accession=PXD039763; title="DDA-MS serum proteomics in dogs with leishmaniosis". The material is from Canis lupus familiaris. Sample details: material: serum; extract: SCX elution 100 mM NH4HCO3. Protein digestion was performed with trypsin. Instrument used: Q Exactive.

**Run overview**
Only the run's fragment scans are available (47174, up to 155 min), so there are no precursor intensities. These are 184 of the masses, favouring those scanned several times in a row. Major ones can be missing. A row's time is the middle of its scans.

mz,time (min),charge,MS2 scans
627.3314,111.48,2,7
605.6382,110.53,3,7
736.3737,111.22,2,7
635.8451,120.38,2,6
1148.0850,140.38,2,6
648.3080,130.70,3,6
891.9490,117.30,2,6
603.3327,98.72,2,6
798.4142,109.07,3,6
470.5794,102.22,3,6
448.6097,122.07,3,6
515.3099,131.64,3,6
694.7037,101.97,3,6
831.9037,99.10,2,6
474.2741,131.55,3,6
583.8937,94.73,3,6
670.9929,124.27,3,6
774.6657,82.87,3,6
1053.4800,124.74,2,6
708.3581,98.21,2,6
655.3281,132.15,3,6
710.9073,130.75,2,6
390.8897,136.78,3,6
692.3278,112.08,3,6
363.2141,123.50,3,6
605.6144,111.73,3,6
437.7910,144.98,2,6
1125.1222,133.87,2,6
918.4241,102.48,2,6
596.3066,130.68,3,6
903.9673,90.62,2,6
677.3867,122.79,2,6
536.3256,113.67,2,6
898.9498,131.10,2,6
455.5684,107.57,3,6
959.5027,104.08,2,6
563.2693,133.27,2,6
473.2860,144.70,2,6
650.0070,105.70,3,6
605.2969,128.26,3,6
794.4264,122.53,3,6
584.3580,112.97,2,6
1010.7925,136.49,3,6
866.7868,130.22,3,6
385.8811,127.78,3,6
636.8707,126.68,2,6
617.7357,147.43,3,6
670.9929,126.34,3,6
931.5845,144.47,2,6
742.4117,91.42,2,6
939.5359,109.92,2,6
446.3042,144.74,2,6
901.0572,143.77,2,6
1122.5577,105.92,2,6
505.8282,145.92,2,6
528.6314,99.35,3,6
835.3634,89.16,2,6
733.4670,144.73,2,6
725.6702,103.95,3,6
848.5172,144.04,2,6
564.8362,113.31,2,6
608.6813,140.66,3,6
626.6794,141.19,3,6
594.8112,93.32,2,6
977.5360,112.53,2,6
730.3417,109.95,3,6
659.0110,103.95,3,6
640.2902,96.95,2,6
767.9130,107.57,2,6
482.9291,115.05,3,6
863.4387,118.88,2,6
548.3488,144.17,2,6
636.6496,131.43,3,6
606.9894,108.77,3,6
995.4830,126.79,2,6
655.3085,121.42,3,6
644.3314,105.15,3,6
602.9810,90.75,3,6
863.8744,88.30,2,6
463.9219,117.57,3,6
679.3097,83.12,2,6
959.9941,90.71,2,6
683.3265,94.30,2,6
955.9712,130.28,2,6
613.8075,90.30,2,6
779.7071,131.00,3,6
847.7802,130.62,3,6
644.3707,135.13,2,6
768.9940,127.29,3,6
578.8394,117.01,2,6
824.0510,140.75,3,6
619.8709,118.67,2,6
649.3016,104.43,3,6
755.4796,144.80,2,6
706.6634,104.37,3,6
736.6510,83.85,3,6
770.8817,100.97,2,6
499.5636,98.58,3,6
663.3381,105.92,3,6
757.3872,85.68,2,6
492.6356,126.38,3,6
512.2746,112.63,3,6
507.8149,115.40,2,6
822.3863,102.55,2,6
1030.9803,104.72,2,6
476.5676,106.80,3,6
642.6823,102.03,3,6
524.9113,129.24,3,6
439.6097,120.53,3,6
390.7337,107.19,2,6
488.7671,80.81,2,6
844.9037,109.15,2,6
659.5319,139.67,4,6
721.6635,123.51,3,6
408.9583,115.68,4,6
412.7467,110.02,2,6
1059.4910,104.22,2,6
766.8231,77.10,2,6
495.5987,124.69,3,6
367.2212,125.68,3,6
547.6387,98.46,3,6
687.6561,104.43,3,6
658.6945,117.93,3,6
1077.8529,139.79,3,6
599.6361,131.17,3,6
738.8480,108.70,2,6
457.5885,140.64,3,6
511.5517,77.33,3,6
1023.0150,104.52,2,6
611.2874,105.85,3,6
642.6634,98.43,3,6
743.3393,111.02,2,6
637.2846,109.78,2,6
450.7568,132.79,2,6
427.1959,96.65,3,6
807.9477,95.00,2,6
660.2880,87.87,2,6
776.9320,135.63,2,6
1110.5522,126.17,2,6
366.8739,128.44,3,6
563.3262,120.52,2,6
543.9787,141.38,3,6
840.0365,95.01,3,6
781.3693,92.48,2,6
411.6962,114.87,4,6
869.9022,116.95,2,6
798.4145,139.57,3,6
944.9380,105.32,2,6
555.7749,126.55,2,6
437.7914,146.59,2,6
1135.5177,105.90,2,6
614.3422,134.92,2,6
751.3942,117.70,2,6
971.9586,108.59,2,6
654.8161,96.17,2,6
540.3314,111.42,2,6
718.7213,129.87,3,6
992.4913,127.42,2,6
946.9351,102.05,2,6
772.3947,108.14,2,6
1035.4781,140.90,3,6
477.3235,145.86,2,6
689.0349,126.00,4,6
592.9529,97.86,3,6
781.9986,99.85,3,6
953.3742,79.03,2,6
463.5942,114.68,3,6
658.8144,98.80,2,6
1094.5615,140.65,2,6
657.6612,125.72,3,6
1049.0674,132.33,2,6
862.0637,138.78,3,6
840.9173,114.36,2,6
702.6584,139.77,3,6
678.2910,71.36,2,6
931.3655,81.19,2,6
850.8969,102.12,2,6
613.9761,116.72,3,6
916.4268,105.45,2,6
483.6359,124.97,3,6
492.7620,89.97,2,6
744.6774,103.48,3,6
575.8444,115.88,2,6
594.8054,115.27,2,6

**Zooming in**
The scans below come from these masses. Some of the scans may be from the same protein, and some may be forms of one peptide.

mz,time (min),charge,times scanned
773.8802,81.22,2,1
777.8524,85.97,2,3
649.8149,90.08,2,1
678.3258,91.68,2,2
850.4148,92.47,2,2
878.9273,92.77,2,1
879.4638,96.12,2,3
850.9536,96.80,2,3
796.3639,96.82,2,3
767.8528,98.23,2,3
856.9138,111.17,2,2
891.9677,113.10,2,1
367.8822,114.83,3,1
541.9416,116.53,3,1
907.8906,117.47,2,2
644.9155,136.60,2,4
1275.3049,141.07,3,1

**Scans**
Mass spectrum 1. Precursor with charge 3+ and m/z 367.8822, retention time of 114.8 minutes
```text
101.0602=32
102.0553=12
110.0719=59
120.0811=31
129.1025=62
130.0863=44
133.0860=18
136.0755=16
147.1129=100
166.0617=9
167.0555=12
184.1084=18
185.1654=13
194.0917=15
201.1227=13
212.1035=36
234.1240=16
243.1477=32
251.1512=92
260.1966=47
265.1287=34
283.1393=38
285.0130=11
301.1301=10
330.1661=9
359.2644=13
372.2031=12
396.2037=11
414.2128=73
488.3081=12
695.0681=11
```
Possible sequences: {"LHYVTEVIK": "secure"}
Interpreted peaks: 147.1129: y1 | 260.1966: y2 | 359.2644: y3 | 488.3081: y4 | 251.1512: b2 | 414.2128: b3 | 129.1025: y1-H2O | 130.0863: y1-NH3 | 396.2037: b3-H2O | 201.1227: VT internal | 301.1301: HY internal | 330.1661: VTE internal | 102.0553: imm(E) | 110.0719: imm(H) | 136.0755: imm(Y)

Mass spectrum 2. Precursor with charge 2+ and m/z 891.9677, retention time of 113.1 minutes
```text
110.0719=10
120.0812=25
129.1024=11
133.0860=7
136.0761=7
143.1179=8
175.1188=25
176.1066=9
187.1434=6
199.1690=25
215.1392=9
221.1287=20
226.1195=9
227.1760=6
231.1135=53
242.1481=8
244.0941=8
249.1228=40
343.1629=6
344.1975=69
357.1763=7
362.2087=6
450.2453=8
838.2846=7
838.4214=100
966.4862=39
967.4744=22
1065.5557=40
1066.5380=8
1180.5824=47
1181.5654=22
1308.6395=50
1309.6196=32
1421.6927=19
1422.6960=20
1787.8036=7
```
Possible sequences: {"FTIIQDVQPQYQFR": "secure"}
Interpreted peaks: 175.1188: y1 | 450.2453: y3 | 838.4214: y6 | 966.4862: y7 | 1065.5557: y8 | 1180.5824: y9 | 1308.6395: y10 | 1421.6927: y11 | 249.1228: b2 | 362.2087: b3 | 231.1135: b2-H2O | 344.1975: b3-H2O | 221.1287: a2 | 187.1434: TI-CO internal | 215.1392: TI internal | 226.1195: QP internal | 227.1760: II internal | 242.1481: IQ internal | 244.0941: QD internal | 343.1629: QDV internal | 357.1763: IQD internal | 120.0812: imm(F) | 136.0761: imm(Y) | 1422.6960: y11 isotope

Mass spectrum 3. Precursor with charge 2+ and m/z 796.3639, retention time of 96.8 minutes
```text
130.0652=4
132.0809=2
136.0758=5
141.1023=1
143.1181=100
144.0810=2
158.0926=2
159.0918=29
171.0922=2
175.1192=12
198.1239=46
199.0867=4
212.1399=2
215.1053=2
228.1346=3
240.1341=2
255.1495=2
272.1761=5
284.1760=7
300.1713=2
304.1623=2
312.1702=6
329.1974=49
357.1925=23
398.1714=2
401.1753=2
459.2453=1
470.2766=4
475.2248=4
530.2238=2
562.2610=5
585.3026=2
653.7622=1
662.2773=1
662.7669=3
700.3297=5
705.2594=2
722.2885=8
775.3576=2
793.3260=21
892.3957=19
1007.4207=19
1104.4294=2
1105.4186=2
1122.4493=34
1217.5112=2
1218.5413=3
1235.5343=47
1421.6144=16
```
Possible sequences: {"(cam)-IWLDDVAC(cam)SGNER": "favoured"}
Interpreted peaks: 175.1192: y1 | 304.1623: y2 | 475.2248: y4 | 562.2610: y5 | 722.2885: y6 | 793.3260: y7 | 892.3957: y8 | 1007.4207: y9 | 1122.4493: y10 | 1235.5343: y11 | 1421.6144: y12 | 357.1925: b2 | 470.2766: b3 | 585.3026: b4 | 700.3297: b5 | 158.0926: y1-NH3 | 401.1753: y3-NH3 | 705.2594: y6-NH3 | 1104.4294: y10-H2O | 1105.4186: y10-NH3 | 143.1181: a1 | 329.1974: a2 | 272.1761: WL-CO internal | 300.1713: WL internal | 530.2238: WLDD internal | 159.0918: imm(W)

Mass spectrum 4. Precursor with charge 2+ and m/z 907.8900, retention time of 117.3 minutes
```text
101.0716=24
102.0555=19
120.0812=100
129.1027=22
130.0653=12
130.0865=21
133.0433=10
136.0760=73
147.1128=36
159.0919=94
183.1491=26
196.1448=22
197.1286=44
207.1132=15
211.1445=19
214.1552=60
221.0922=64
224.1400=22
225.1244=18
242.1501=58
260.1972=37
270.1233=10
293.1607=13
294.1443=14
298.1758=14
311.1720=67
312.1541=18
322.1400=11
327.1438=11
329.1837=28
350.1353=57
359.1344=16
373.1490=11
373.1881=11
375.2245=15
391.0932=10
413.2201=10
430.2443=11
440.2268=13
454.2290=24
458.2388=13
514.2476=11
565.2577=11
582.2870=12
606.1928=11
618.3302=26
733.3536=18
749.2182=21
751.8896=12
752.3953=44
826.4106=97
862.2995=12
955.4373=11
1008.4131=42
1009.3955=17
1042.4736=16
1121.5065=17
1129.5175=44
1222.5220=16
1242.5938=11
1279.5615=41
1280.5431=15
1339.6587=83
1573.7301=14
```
Possible sequences: {"YGEWGTIC(cam)DDGWDIK": "secure"}
Interpreted peaks: 147.1128: y1 | 260.1972: y2 | 375.2245: y3 | 618.3302: y5 | 733.3536: y6 | 1008.4131: y8 | 1121.5065: y9 | 1279.5615: y11 | 221.0922: b2 | 350.1353: b3 | 129.1027: y1-H2O | 130.0865: y1-NH3 | 322.1400: a3 | 359.1344: DGW internal | 373.1490: GEW internal | 391.0932: C(cam)DD internal | 458.2388: WGTI internal | 102.0555: imm(E) | 133.0433: imm(C(cam)) | 136.0760: imm(Y) | 159.0919: imm(W)

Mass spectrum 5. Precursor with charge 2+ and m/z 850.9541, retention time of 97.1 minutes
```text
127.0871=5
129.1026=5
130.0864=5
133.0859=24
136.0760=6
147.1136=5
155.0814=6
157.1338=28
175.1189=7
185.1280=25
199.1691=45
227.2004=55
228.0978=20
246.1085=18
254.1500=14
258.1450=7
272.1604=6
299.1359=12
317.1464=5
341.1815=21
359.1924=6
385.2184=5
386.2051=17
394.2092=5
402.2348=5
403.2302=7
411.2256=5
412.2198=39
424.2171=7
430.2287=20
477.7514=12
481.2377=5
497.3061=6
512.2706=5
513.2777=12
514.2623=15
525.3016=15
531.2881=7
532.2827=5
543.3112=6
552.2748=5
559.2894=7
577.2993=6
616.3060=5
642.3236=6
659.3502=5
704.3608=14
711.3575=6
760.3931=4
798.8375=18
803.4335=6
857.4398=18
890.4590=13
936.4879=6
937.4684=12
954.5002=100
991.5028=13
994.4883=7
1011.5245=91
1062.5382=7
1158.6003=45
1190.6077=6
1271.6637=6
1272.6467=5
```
Possible sequences: {"ALSGTLFGPPTQQQQK": "secure"}
Interpreted peaks: 147.1136: y1 | 403.2302: y3 | 531.2881: y4 | 659.3502: y5 | 760.3931: y6 | 857.4398: y7 | 954.5002: y8 | 477.7514: y8++ | 1011.5245: y9 | 1158.6003: y10 | 1271.6637: y11 | 185.1280: b2 | 272.1604: b3 | 430.2287: b5 | 543.3112: b6 | 129.1026: y1-H2O | 130.0864: y1-NH3 | 258.1450: y2-NH3 | 385.2184: y3-H2O | 386.2051: y3-NH3 | 513.2777: y4-H2O | 514.2623: y4-NH3 | 642.3236: y5-NH3 | 936.4879: y8-H2O | 937.4684: y8-NH3 | 994.4883: y9-NH3 | 254.1500: b3-H2O | 412.2198: b5-H2O | 525.3016: b6-H2O | 157.1338: a2 | 402.2348: a5 | 127.0871: GP-CO internal | 155.0814: GP internal | 228.0978: SGT-H2O internal | 246.1085: SGT internal | 359.1924: LSGT internal | 424.2171: PPTQ internal | 552.2748: PPTQQ internal

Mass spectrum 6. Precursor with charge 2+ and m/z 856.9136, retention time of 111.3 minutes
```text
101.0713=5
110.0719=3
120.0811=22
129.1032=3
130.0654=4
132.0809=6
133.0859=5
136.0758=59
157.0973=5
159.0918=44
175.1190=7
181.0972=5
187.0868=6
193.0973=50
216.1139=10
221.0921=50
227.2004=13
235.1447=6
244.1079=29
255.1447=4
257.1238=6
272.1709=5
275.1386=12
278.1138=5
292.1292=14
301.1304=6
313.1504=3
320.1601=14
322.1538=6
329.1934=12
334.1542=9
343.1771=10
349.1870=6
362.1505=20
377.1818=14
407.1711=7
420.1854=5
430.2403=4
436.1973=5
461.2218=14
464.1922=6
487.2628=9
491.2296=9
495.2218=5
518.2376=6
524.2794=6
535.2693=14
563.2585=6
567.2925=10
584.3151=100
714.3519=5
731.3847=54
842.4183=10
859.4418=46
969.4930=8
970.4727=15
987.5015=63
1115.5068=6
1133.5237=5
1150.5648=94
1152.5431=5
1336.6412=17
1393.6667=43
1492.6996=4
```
Possible sequences: {"GYVGWYQQFPGTGPR": "favoured"}
Interpreted peaks: 175.1190: y1 | 272.1709: y2 | 329.1934: y3 | 430.2403: y4 | 487.2628: y5 | 584.3151: y6 | 731.3847: y7 | 859.4418: y8 | 987.5015: y9 | 1150.5648: y10 | 1336.6412: y11 | 1393.6667: y12 | 221.0921: b2 | 320.1601: b3 | 377.1818: b4 | 563.2585: b5 | 255.1447: y2-NH3 | 567.2925: y6-NH3 | 714.3519: y7-NH3 | 842.4183: y8-NH3 | 969.4930: y9-H2O | 970.4727: y9-NH3 | 193.0973: a2 | 349.1870: a4 | 535.2693: a5 | 129.1032: VG-CO internal | 157.0973: VG internal | 216.1139: GW-CO internal | 244.1079: GW internal | 257.1238: QQ internal | 292.1292: YQ internal | 313.1504: PGTG internal | 343.1771: VGW internal | 407.1711: GWY internal | 420.1854: YQQ internal | 101.0713: imm(Q) | 120.0811: imm(F) | 136.0758: imm(Y) | 159.0918: imm(W)

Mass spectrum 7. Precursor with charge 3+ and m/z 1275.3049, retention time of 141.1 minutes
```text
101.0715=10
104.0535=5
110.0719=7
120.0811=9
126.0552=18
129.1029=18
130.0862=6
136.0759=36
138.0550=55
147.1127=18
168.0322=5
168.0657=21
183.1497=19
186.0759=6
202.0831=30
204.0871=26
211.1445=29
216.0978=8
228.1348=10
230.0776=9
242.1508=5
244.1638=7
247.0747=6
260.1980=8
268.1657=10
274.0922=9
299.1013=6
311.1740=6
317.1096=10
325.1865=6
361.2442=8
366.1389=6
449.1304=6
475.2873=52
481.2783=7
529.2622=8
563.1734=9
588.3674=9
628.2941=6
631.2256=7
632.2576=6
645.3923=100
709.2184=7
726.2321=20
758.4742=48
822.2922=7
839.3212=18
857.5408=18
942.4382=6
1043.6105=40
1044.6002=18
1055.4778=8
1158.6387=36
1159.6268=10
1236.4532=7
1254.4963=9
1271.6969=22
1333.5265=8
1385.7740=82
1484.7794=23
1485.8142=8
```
Possible sequences: {"NSDMDYIQTDAIINYGNSGGPLVNLDGEVIGINTLK": "probable"}
Interpreted peaks: 147.1127: y1 | 260.1980: y2 | 361.2442: y3 | 475.2873: y4 | 588.3674: y5 | 645.3923: y6 | 758.4742: y7 | 857.5408: y8 | 1043.6105: y10 | 1158.6387: y11 | 1271.6969: y12 | 1385.7740: y13 | 202.0831: b2 | 317.1096: b3 | 563.1734: b5 | 726.2321: b6 | 839.3212: b7 | 1254.4963: b11 | 129.1029: y1-H2O | 130.0862: y1-NH3 | 1484.7794: y29-NH3++ | 299.1013: b3-H2O | 709.2184: b6-NH3 | 822.2922: b7-NH3 | 183.1497: PL-CO internal | 211.1445: PL internal | 216.0978: NT internal | 228.1348: IN internal | 242.1508: IQ internal | 247.0747: DM internal | 268.1657: GPL internal | 325.1865: GGPL internal | 449.1304: SDMD internal | 101.0715: imm(Q) | 104.0535: imm(M) | 136.0759: imm(Y)

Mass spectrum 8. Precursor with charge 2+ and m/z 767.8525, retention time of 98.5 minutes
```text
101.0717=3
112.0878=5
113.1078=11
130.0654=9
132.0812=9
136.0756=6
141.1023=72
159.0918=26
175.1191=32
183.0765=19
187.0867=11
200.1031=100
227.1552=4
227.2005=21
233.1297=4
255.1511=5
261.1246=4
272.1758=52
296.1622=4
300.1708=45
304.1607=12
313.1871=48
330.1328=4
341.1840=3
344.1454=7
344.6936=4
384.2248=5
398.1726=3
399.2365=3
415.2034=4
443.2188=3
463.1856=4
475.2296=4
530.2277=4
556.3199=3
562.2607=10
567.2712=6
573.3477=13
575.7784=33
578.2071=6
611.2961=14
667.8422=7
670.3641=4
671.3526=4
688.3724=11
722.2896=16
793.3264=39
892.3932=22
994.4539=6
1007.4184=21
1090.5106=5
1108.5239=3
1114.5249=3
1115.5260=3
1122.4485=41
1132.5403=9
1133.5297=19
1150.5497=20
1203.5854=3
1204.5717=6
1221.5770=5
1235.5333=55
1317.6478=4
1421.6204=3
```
Possible sequences: {"IWLDDVAC(cam)SGNER": "secure"}
Interpreted peaks: 175.1191: y1 | 304.1607: y2 | 475.2296: y4 | 562.2607: y5 | 722.2896: y6 | 793.3264: y7 | 892.3932: y8 | 1007.4184: y9 | 1122.4485: y10 | 1235.5333: y11 | 1421.6204: y12 | 300.1708: b2 | 272.1758: a2 | 330.1328: DDV internal | 344.1454: LDD internal | 530.2277: WLDD internal | 112.0878: imm(R-NH3) | 159.0918: imm(W)
Likely also present: AQLAPYSDDLRER, charge 2, m/z 767.39; its peaks: 200.1031: b2 | 313.1871: b3 | 384.2248: b4 | 573.3477: y4 | 688.3724: y5 | 1150.5497: y9

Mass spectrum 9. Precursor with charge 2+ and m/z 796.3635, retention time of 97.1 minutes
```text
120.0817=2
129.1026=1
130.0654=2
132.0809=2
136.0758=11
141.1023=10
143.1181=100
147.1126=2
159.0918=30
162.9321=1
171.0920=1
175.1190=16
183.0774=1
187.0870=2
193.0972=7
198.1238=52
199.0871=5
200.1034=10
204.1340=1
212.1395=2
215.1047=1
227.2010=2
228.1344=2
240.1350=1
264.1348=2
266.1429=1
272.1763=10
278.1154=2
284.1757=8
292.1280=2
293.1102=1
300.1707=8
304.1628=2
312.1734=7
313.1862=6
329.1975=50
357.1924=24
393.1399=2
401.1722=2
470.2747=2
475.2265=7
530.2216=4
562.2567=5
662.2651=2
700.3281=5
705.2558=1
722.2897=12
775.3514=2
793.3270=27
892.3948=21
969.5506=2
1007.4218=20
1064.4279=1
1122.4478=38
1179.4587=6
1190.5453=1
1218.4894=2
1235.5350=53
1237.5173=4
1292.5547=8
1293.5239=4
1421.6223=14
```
Against scan 8, this peptide measures about 57.02 Da heavier. The peaks in common include that scan's y5, y6, y7, y8, y9, y10, y11 and y12. Shifted by that mass: that scan's b2 to 357.1924.
Possible sequences: {"(cam)-IWLDDVAC(cam)SGNER": "favoured"}
Interpreted peaks: 175.1190: y1 | 304.1628: y2 | 475.2265: y4 | 562.2567: y5 | 722.2897: y6 | 793.3270: y7 | 892.3948: y8 | 1007.4218: y9 | 1122.4478: y10 | 1235.5350: y11 | 1421.6223: y12 | 357.1924: b2 | 470.2747: b3 | 700.3281: b5 | 705.2558: y6-NH3 | 143.1181: a1 | 329.1975: a2 | 215.1047: DV internal | 272.1763: WL-CO internal | 300.1707: WL internal | 530.2216: WLDD internal | 159.0918: imm(W)

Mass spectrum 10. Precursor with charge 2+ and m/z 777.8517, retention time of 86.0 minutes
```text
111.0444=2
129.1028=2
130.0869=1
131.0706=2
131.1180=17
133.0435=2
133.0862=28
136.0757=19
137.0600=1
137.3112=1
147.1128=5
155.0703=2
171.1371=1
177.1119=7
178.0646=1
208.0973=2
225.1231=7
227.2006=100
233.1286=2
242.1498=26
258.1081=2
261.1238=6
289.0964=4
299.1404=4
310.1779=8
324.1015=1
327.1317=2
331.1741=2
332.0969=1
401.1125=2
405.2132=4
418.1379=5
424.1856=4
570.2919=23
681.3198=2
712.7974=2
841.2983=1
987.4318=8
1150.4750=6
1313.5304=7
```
Possible sequences: {"IQYYC(cam)QEPYYK": "secure"}
Interpreted peaks: 147.1128: y1 | 310.1779: y2 | 570.2919: y4 | 987.4318: y7 | 1150.4750: y8 | 1313.5304: y9 | 242.1498: b2 | 405.2132: b3 | 129.1028: y1-H2O | 130.0869: y1-NH3 | 681.3198: y5-H2O | 712.7974: y10-NH3++ | 225.1231: b2-NH3 | 418.1379: C(cam)QE internal | 424.1856: PYY internal | 133.0435: imm(C(cam)) | 136.0757: imm(Y)

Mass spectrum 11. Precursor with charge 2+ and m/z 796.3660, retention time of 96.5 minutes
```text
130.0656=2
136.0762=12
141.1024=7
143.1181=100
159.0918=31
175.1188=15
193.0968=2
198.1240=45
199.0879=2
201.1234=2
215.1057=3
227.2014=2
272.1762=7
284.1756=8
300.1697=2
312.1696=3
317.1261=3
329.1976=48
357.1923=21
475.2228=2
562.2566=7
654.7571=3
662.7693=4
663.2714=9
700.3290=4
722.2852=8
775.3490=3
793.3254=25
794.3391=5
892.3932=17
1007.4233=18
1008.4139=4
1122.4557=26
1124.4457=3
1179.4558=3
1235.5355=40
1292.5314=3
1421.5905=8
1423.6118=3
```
Possible sequences: not identified

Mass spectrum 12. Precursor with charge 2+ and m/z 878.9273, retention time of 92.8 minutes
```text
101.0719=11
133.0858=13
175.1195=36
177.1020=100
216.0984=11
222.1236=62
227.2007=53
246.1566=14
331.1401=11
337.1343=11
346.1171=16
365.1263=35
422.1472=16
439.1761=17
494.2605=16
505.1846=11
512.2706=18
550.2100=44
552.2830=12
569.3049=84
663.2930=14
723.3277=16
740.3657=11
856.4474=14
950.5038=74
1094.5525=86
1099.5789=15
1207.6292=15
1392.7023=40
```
Possible sequences: {"(cam)-FC(cam)GQLGSPLGNPPEAR": "probable"}
Interpreted peaks: 175.1195: y1 | 246.1566: y2 | 569.3049: y5 | 740.3657: y7 | 950.5038: y9 | 1094.5525: y11 | 1207.6292: y12 | 1392.7023: y14 | 365.1263: b2 | 422.1472: b3 | 550.2100: b4 | 663.2930: b5 | 552.2830: y5-NH3 | 723.3277: y7-NH3 | 177.1020: a1 | 337.1343: a2 | 346.1171: C(cam)GQ internal | 101.0719: imm(Q)

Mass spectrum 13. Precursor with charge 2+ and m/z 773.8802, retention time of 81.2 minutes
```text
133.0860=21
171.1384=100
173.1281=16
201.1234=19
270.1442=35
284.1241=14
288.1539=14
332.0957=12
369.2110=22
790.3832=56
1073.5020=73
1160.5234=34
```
Possible sequences: {"SLSVSPGEPASISC(cam)R": "probable"}
Interpreted peaks: 790.3832: y7 | 1073.5020: y10 | 1160.5234: y11 | 201.1234: b2 | 288.1539: b3 | 270.1442: b3-H2O | 369.2110: b4-H2O | 173.1281: a2 | 284.1241: PGE internal

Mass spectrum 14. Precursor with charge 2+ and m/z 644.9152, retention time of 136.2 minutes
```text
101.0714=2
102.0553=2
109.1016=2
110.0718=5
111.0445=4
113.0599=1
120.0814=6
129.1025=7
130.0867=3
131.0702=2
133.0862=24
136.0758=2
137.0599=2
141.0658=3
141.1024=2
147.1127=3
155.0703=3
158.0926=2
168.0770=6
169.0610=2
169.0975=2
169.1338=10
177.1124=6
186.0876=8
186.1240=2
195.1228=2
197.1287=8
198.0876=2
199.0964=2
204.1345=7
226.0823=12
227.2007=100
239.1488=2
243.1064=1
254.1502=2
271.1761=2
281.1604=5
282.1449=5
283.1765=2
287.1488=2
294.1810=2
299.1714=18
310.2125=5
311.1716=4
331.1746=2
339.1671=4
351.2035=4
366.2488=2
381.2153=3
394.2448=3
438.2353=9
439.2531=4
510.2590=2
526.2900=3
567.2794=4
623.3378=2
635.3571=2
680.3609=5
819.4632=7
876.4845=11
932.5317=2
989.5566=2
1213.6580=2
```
Possible sequences: unidentified

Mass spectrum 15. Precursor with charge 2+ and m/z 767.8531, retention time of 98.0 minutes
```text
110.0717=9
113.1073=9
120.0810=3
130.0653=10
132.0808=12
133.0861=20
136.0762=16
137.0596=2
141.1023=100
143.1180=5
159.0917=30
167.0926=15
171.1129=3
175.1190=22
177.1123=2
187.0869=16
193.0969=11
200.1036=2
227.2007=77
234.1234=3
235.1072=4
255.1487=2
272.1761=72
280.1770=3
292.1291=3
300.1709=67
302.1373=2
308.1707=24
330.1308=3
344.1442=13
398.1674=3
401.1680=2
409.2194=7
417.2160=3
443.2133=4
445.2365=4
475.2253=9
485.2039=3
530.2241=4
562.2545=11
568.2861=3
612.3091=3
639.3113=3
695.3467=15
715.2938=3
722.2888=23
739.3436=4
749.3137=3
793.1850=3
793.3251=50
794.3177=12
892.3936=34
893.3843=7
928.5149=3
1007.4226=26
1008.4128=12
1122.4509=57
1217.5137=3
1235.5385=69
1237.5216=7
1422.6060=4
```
The same precursor as scan 8. The peaks in common include scan 8's y4, y5, y6, y7, y8, y9, y10 and y11.
Possible sequences: {"IWLDDVAC(cam)SGNER": "secure"}
Interpreted peaks: 175.1190: y1 | 475.2253: y4 | 562.2545: y5 | 722.2888: y6 | 793.3251: y7 | 892.3936: y8 | 1007.4226: y9 | 1122.4509: y10 | 1235.5385: y11 | 300.1709: b2 | 1217.5137: y11-H2O | 272.1761: a2 | 143.1180: VA-CO internal | 171.1129: VA internal | 330.1308: DDV internal | 344.1442: LDD internal | 401.1680: DDVA internal | 443.2133: LDDV internal | 530.2241: WLDD internal | 159.0917: imm(W)

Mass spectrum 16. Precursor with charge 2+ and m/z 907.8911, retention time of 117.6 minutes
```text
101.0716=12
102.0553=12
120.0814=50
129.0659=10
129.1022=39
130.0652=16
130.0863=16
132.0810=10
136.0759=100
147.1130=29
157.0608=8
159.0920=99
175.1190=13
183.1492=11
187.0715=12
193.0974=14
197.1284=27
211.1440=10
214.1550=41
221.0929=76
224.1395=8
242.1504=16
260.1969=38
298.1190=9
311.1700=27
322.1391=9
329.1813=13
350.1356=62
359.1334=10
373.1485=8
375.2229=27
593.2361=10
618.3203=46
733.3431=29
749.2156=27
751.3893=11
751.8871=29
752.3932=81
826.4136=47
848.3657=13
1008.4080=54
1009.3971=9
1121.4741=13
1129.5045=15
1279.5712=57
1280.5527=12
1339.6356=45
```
The same precursor as scan 4 and at about the same time. The peaks in common include that scan's b3, y1, y2, y3, y5, y6, y8 and y11.
Possible sequences: {"YGEWGTIC(cam)DDGWDIK": "secure"}
Interpreted peaks: 147.1130: y1 | 260.1969: y2 | 375.2229: y3 | 618.3203: y5 | 733.3431: y6 | 848.3657: y7 | 1008.4080: y8 | 1121.4741: y9 | 1279.5712: y11 | 221.0929: b2 | 350.1356: b3 | 593.2361: b5 | 129.1022: y1-H2O | 130.0863: y1-NH3 | 193.0974: a2 | 322.1391: a3 | 187.0715: GE internal | 359.1334: DGW internal | 373.1485: GEW internal | 102.0553: imm(E) | 136.0759: imm(Y) | 159.0920: imm(W)

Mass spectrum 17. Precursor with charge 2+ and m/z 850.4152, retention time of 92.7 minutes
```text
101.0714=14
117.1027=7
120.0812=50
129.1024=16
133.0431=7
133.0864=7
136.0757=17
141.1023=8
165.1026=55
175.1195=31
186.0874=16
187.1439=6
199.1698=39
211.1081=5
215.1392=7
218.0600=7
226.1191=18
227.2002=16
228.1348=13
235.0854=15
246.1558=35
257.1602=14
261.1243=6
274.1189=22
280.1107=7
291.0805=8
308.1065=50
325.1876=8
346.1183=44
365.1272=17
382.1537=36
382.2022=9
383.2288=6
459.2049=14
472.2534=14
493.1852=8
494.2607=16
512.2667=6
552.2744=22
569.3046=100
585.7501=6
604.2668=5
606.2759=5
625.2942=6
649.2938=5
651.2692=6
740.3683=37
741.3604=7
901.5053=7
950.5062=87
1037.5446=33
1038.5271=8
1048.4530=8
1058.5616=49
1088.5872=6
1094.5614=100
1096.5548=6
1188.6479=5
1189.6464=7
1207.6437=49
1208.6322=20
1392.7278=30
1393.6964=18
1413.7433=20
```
Compared with scan 12, the neutral mass is about 57.02 Da lighter. The peaks in common include that scan's y1, y2, y5, y7, y9, y11, y12 and y14. Moved by the same mass: that scan's b2 to 308.1065, b3 to 365.1272, b4 to 493.1852, b5 to 606.2759.
Possible sequences: {"FC(cam)GQLGSPLGNPPEAR": "secure"}
Interpreted peaks: 175.1195: y1 | 246.1558: y2 | 472.2534: y4 | 569.3046: y5 | 740.3683: y7 | 950.5062: y9 | 1037.5446: y10 | 1094.5614: y11 | 1207.6437: y12 | 1392.7278: y14 | 308.1065: b2 | 365.1272: b3 | 493.1852: b4 | 606.2759: b5 | 552.2744: y5-NH3 | 1189.6464: y12-H2O | 280.1107: a2 | 186.0874: GQ internal | 218.0600: C(cam)G internal | 346.1183: C(cam)GQ internal | 459.2049: C(cam)GQL internal | 101.0714: imm(Q) | 120.0812: imm(F) | 133.0431: imm(C(cam))

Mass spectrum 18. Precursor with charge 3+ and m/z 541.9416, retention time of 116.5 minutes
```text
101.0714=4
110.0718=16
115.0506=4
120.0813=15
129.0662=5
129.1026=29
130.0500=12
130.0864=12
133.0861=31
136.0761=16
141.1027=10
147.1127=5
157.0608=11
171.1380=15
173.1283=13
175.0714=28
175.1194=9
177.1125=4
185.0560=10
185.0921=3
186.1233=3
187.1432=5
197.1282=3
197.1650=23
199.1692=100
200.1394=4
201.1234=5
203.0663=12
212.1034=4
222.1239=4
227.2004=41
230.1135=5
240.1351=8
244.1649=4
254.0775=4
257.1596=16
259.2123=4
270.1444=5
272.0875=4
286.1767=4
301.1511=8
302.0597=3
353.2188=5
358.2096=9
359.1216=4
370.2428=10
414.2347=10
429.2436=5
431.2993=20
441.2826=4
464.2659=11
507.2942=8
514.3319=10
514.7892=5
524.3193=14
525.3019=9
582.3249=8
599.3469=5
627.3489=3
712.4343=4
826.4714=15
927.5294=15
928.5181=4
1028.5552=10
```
Possible sequences: unassigned

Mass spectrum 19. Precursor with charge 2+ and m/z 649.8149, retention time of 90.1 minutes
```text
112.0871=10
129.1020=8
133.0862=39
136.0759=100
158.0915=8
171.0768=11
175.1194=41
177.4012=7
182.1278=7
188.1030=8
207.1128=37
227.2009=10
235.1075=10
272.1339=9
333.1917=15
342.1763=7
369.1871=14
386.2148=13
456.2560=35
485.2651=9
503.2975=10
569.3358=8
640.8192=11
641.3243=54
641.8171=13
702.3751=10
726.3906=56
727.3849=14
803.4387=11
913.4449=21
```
Possible sequences: {"AYTC(cam)TAQGIWK": "favoured"}
Interpreted peaks: 333.1917: y2 | 503.2975: y4 | 803.4387: y7 | 235.1075: b2 | 129.1020: y1-H2O | 207.1128: a2 | 640.8192: prec-H2O++ | 136.0759: imm(Y)

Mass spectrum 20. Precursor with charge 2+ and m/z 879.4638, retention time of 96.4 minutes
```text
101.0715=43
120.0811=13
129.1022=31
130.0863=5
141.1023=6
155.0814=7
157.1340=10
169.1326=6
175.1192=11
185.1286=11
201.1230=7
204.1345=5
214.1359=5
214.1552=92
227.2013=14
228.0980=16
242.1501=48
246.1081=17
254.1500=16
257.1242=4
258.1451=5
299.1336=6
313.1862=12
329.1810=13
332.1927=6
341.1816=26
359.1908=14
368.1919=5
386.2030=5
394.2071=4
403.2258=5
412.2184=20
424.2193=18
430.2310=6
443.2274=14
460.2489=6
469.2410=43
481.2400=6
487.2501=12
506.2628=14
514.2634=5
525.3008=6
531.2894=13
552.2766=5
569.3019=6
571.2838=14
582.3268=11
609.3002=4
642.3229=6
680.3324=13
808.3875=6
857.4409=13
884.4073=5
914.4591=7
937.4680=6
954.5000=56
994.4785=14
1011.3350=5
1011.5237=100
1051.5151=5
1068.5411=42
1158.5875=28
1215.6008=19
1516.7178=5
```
Compared with scan 5, the neutral mass is about 57.02 Da heavier. Shared peaks include that scan's y3, y4, y7, y8, y9 and y10. Moved by the same mass, divided by the ion's charge: scan 5's b2 to 242.1501, b3 to 329.1810, b5 to 487.2501, y8++ to 506.2628 (y9++ here).
Possible sequences: {"(cam)-ALSGTLFGPPTQQQQK": "favoured"}
Interpreted peaks: 403.2258: y3 | 531.2894: y4 | 857.4409: y7 | 954.5000: y8 | 1011.5237: y9 | 506.2628: y9++ | 1158.5875: y10 | 242.1501: b2 | 329.1810: b3 | 386.2030: b4 | 487.2501: b5 | 129.1022: y1-H2O | 130.0863: y1-NH3 | 258.1451: y2-NH3 | 514.2634: y4-NH3 | 642.3229: y5-NH3 | 937.4680: y8-NH3 | 571.2838: y10-NH3++ | 368.1919: b4-H2O | 469.2410: b5-H2O | 582.3268: b6-H2O | 101.0715: a1 | 214.1552: a2 | 155.0814: GP internal | 201.1230: LS internal | 228.0980: SGT-H2O internal | 246.1081: SGT internal | 257.1242: QQ internal | 359.1908: LSGT internal | 424.2193: PPTQ internal | 552.2766: PPTQQ internal | 680.3324: PPTQQQ internal | 120.0811: imm(F)

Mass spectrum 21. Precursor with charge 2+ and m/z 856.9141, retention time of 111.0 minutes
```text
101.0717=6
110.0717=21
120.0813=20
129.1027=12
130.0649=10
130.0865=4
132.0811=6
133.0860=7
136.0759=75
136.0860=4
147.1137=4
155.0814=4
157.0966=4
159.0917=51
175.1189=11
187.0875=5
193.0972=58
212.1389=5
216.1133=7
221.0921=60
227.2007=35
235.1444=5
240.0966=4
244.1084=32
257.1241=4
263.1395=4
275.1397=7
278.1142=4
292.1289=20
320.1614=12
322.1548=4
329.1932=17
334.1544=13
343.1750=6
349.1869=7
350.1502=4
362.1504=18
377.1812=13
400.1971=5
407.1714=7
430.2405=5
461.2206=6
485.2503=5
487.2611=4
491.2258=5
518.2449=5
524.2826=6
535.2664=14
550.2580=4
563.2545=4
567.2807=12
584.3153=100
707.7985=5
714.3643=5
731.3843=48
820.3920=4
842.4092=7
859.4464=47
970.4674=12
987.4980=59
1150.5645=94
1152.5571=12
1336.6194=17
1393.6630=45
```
Possible sequences: {"GYVGWYQQFPGTGPR": "favoured"}
Interpreted peaks: 175.1189: y1 | 329.1932: y3 | 430.2405: y4 | 487.2611: y5 | 584.3153: y6 | 731.3843: y7 | 859.4464: y8 | 987.4980: y9 | 1150.5645: y10 | 1393.6630: y12 | 221.0921: b2 | 320.1614: b3 | 377.1812: b4 | 842.4092: y8-NH3 | 970.4674: y9-NH3 | 485.2503: y9-H2O++ | 193.0972: a2 | 349.1869: a4 | 129.1027: VG-CO internal | 155.0814: PG internal | 157.0966: VG internal | 216.1133: GW-CO internal | 235.1444: YV-CO internal | 244.1084: GW internal | 257.1241: QQ internal | 263.1395: YV internal | 292.1289: YQ internal | 322.1548: WY-CO internal | 343.1750: VGW internal | 350.1502: WY internal | 407.1714: GWY internal | 101.0717: imm(Q) | 120.0813: imm(F) | 136.0759: imm(Y) | 159.0917: imm(W)

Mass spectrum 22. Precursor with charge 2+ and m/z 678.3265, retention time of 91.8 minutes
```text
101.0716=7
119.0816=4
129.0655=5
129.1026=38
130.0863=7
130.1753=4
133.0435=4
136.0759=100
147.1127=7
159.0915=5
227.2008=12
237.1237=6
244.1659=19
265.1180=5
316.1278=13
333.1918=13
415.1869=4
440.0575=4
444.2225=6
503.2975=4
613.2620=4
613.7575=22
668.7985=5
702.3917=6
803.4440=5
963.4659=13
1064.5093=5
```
Possible sequences: {"GAYTC(cam)TAQGIWK": "secure"}
Interpreted peaks: 147.1127: y1 | 333.1918: y2 | 503.2975: y4 | 702.3917: y6 | 803.4440: y7 | 963.4659: y8 | 1064.5093: y9 | 129.0655: b2 | 129.1026: y1-H2O | 130.0863: y1-NH3 | 101.0716: a2 | 237.1237: YT-CO internal | 265.1180: YT internal | 133.0435: imm(C(cam)) | 136.0759: imm(Y) | 159.0915: imm(W)

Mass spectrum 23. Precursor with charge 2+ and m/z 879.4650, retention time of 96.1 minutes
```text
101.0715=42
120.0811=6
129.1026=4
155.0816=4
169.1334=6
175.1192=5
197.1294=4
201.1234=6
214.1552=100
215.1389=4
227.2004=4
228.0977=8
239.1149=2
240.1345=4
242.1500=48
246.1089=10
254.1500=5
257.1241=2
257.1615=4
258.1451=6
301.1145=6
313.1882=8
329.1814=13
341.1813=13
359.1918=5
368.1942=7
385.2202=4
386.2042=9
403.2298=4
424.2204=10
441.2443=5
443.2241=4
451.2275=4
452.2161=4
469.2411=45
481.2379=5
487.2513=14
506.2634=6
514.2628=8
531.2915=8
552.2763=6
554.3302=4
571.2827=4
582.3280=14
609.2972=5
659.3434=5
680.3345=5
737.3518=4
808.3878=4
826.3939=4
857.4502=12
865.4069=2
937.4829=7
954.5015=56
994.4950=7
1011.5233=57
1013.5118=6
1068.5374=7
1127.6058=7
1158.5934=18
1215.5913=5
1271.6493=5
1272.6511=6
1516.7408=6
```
Relative to scan 5, this peptide measures about 57.02 Da heavier. Recurring here: that scan's y3, y4, y5, y7, y8, y9 and y10. Moved by the same mass, divided by the ion's charge: scan 5's b2 to 242.1500, b3 to 329.1814, b5 to 487.2513, y8++ to 506.2634 (y9++ here).
Possible sequences: {"(cam)-ALSGTLFGPPTQQQQK": "favoured"}
Interpreted peaks: 403.2298: y3 | 531.2915: y4 | 659.3434: y5 | 857.4502: y7 | 954.5015: y8 | 1011.5233: y9 | 506.2634: y9++ | 1158.5934: y10 | 242.1500: b2 | 329.1814: b3 | 386.2042: b4 | 487.2513: b5 | 129.1026: y1-H2O | 257.1615: y2-H2O | 258.1451: y2-NH3 | 385.2202: y3-H2O | 514.2628: y4-NH3 | 937.4829: y8-NH3 | 994.4950: y9-NH3 | 571.2827: y10-NH3++ | 368.1942: b4-H2O | 469.2411: b5-H2O | 582.3280: b6-H2O | 101.0715: a1 | 214.1552: a2 | 155.0816: GP internal | 197.1294: TL-H2O internal | 201.1234: LS internal | 215.1389: TL internal | 228.0977: SGT-H2O internal | 246.1089: SGT internal | 257.1241: QQ internal | 359.1918: LSGT internal | 424.2204: PPTQ internal | 552.2763: PPTQQ internal | 680.3345: PPTQQQ internal | 120.0811: imm(F)

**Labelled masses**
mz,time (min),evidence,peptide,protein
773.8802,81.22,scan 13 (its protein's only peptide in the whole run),SLSVSPGEPASISC(cam)R,Ig kappa chain V region GOM (P01618) (rests on one peptide)
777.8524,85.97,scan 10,IQYYC(cam)QEPYYK,C1R
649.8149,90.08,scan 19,AYTC(cam)TAQGIWK (uncertain),"C1R, if the peptide is right"
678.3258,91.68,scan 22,GAYTC(cam)TAQGIWK,C1R
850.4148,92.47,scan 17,FC(cam)GQLGSPLGNPPEAR,C1R
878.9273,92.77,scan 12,(cam)-FC(cam)GQLGSPLGNPPEAR,C1R
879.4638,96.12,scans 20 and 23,(cam)-ALSGTLFGPPTQQQQK (uncertain),"CD5L, if the peptide is right"
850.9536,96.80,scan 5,ALSGTLFGPPTQQQQK,CD5L
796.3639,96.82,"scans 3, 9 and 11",(cam)-IWLDDVAC(cam)SGNER (uncertain),"CD5L, if the peptide is right"
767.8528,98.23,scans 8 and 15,IWLDDVAC(cam)SGNER,CD5L
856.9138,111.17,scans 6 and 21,GYVGWYQQFPGTGPR (uncertain),-
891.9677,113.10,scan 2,FTIIQDVQPQYQFR,C1R
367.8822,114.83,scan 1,LHYVTEVIK,C1R
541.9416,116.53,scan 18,unlabelled,-
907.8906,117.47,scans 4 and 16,YGEWGTIC(cam)DDGWDIK,CD5L
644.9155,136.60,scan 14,unlabelled,-
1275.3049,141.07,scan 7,NSDMDYIQTDAIINYGNSGGPLVNLDGEVIGINTLK,HTRA1

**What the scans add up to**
- Scans 1, 2, 10, 12, 17 and 22: 5 peptides of Complement C1r subcomponent (C1R, A0A8I3PJQ7). These scans cover residues 164-179, 376-384, 394-407, 478-488 and 501-512 of its 781 residues. Scan 19 may belong here too.
- Scans 4, 5, 8, 15 and 16: 3 peptides of Apoptosis inhibitor of macrophage (CD5L, W8VYQ1). These scans cover residues 42-56, 73-88 and 300-312 of its 340 residues. Scans 3, 9, 20 and 23 may belong here too.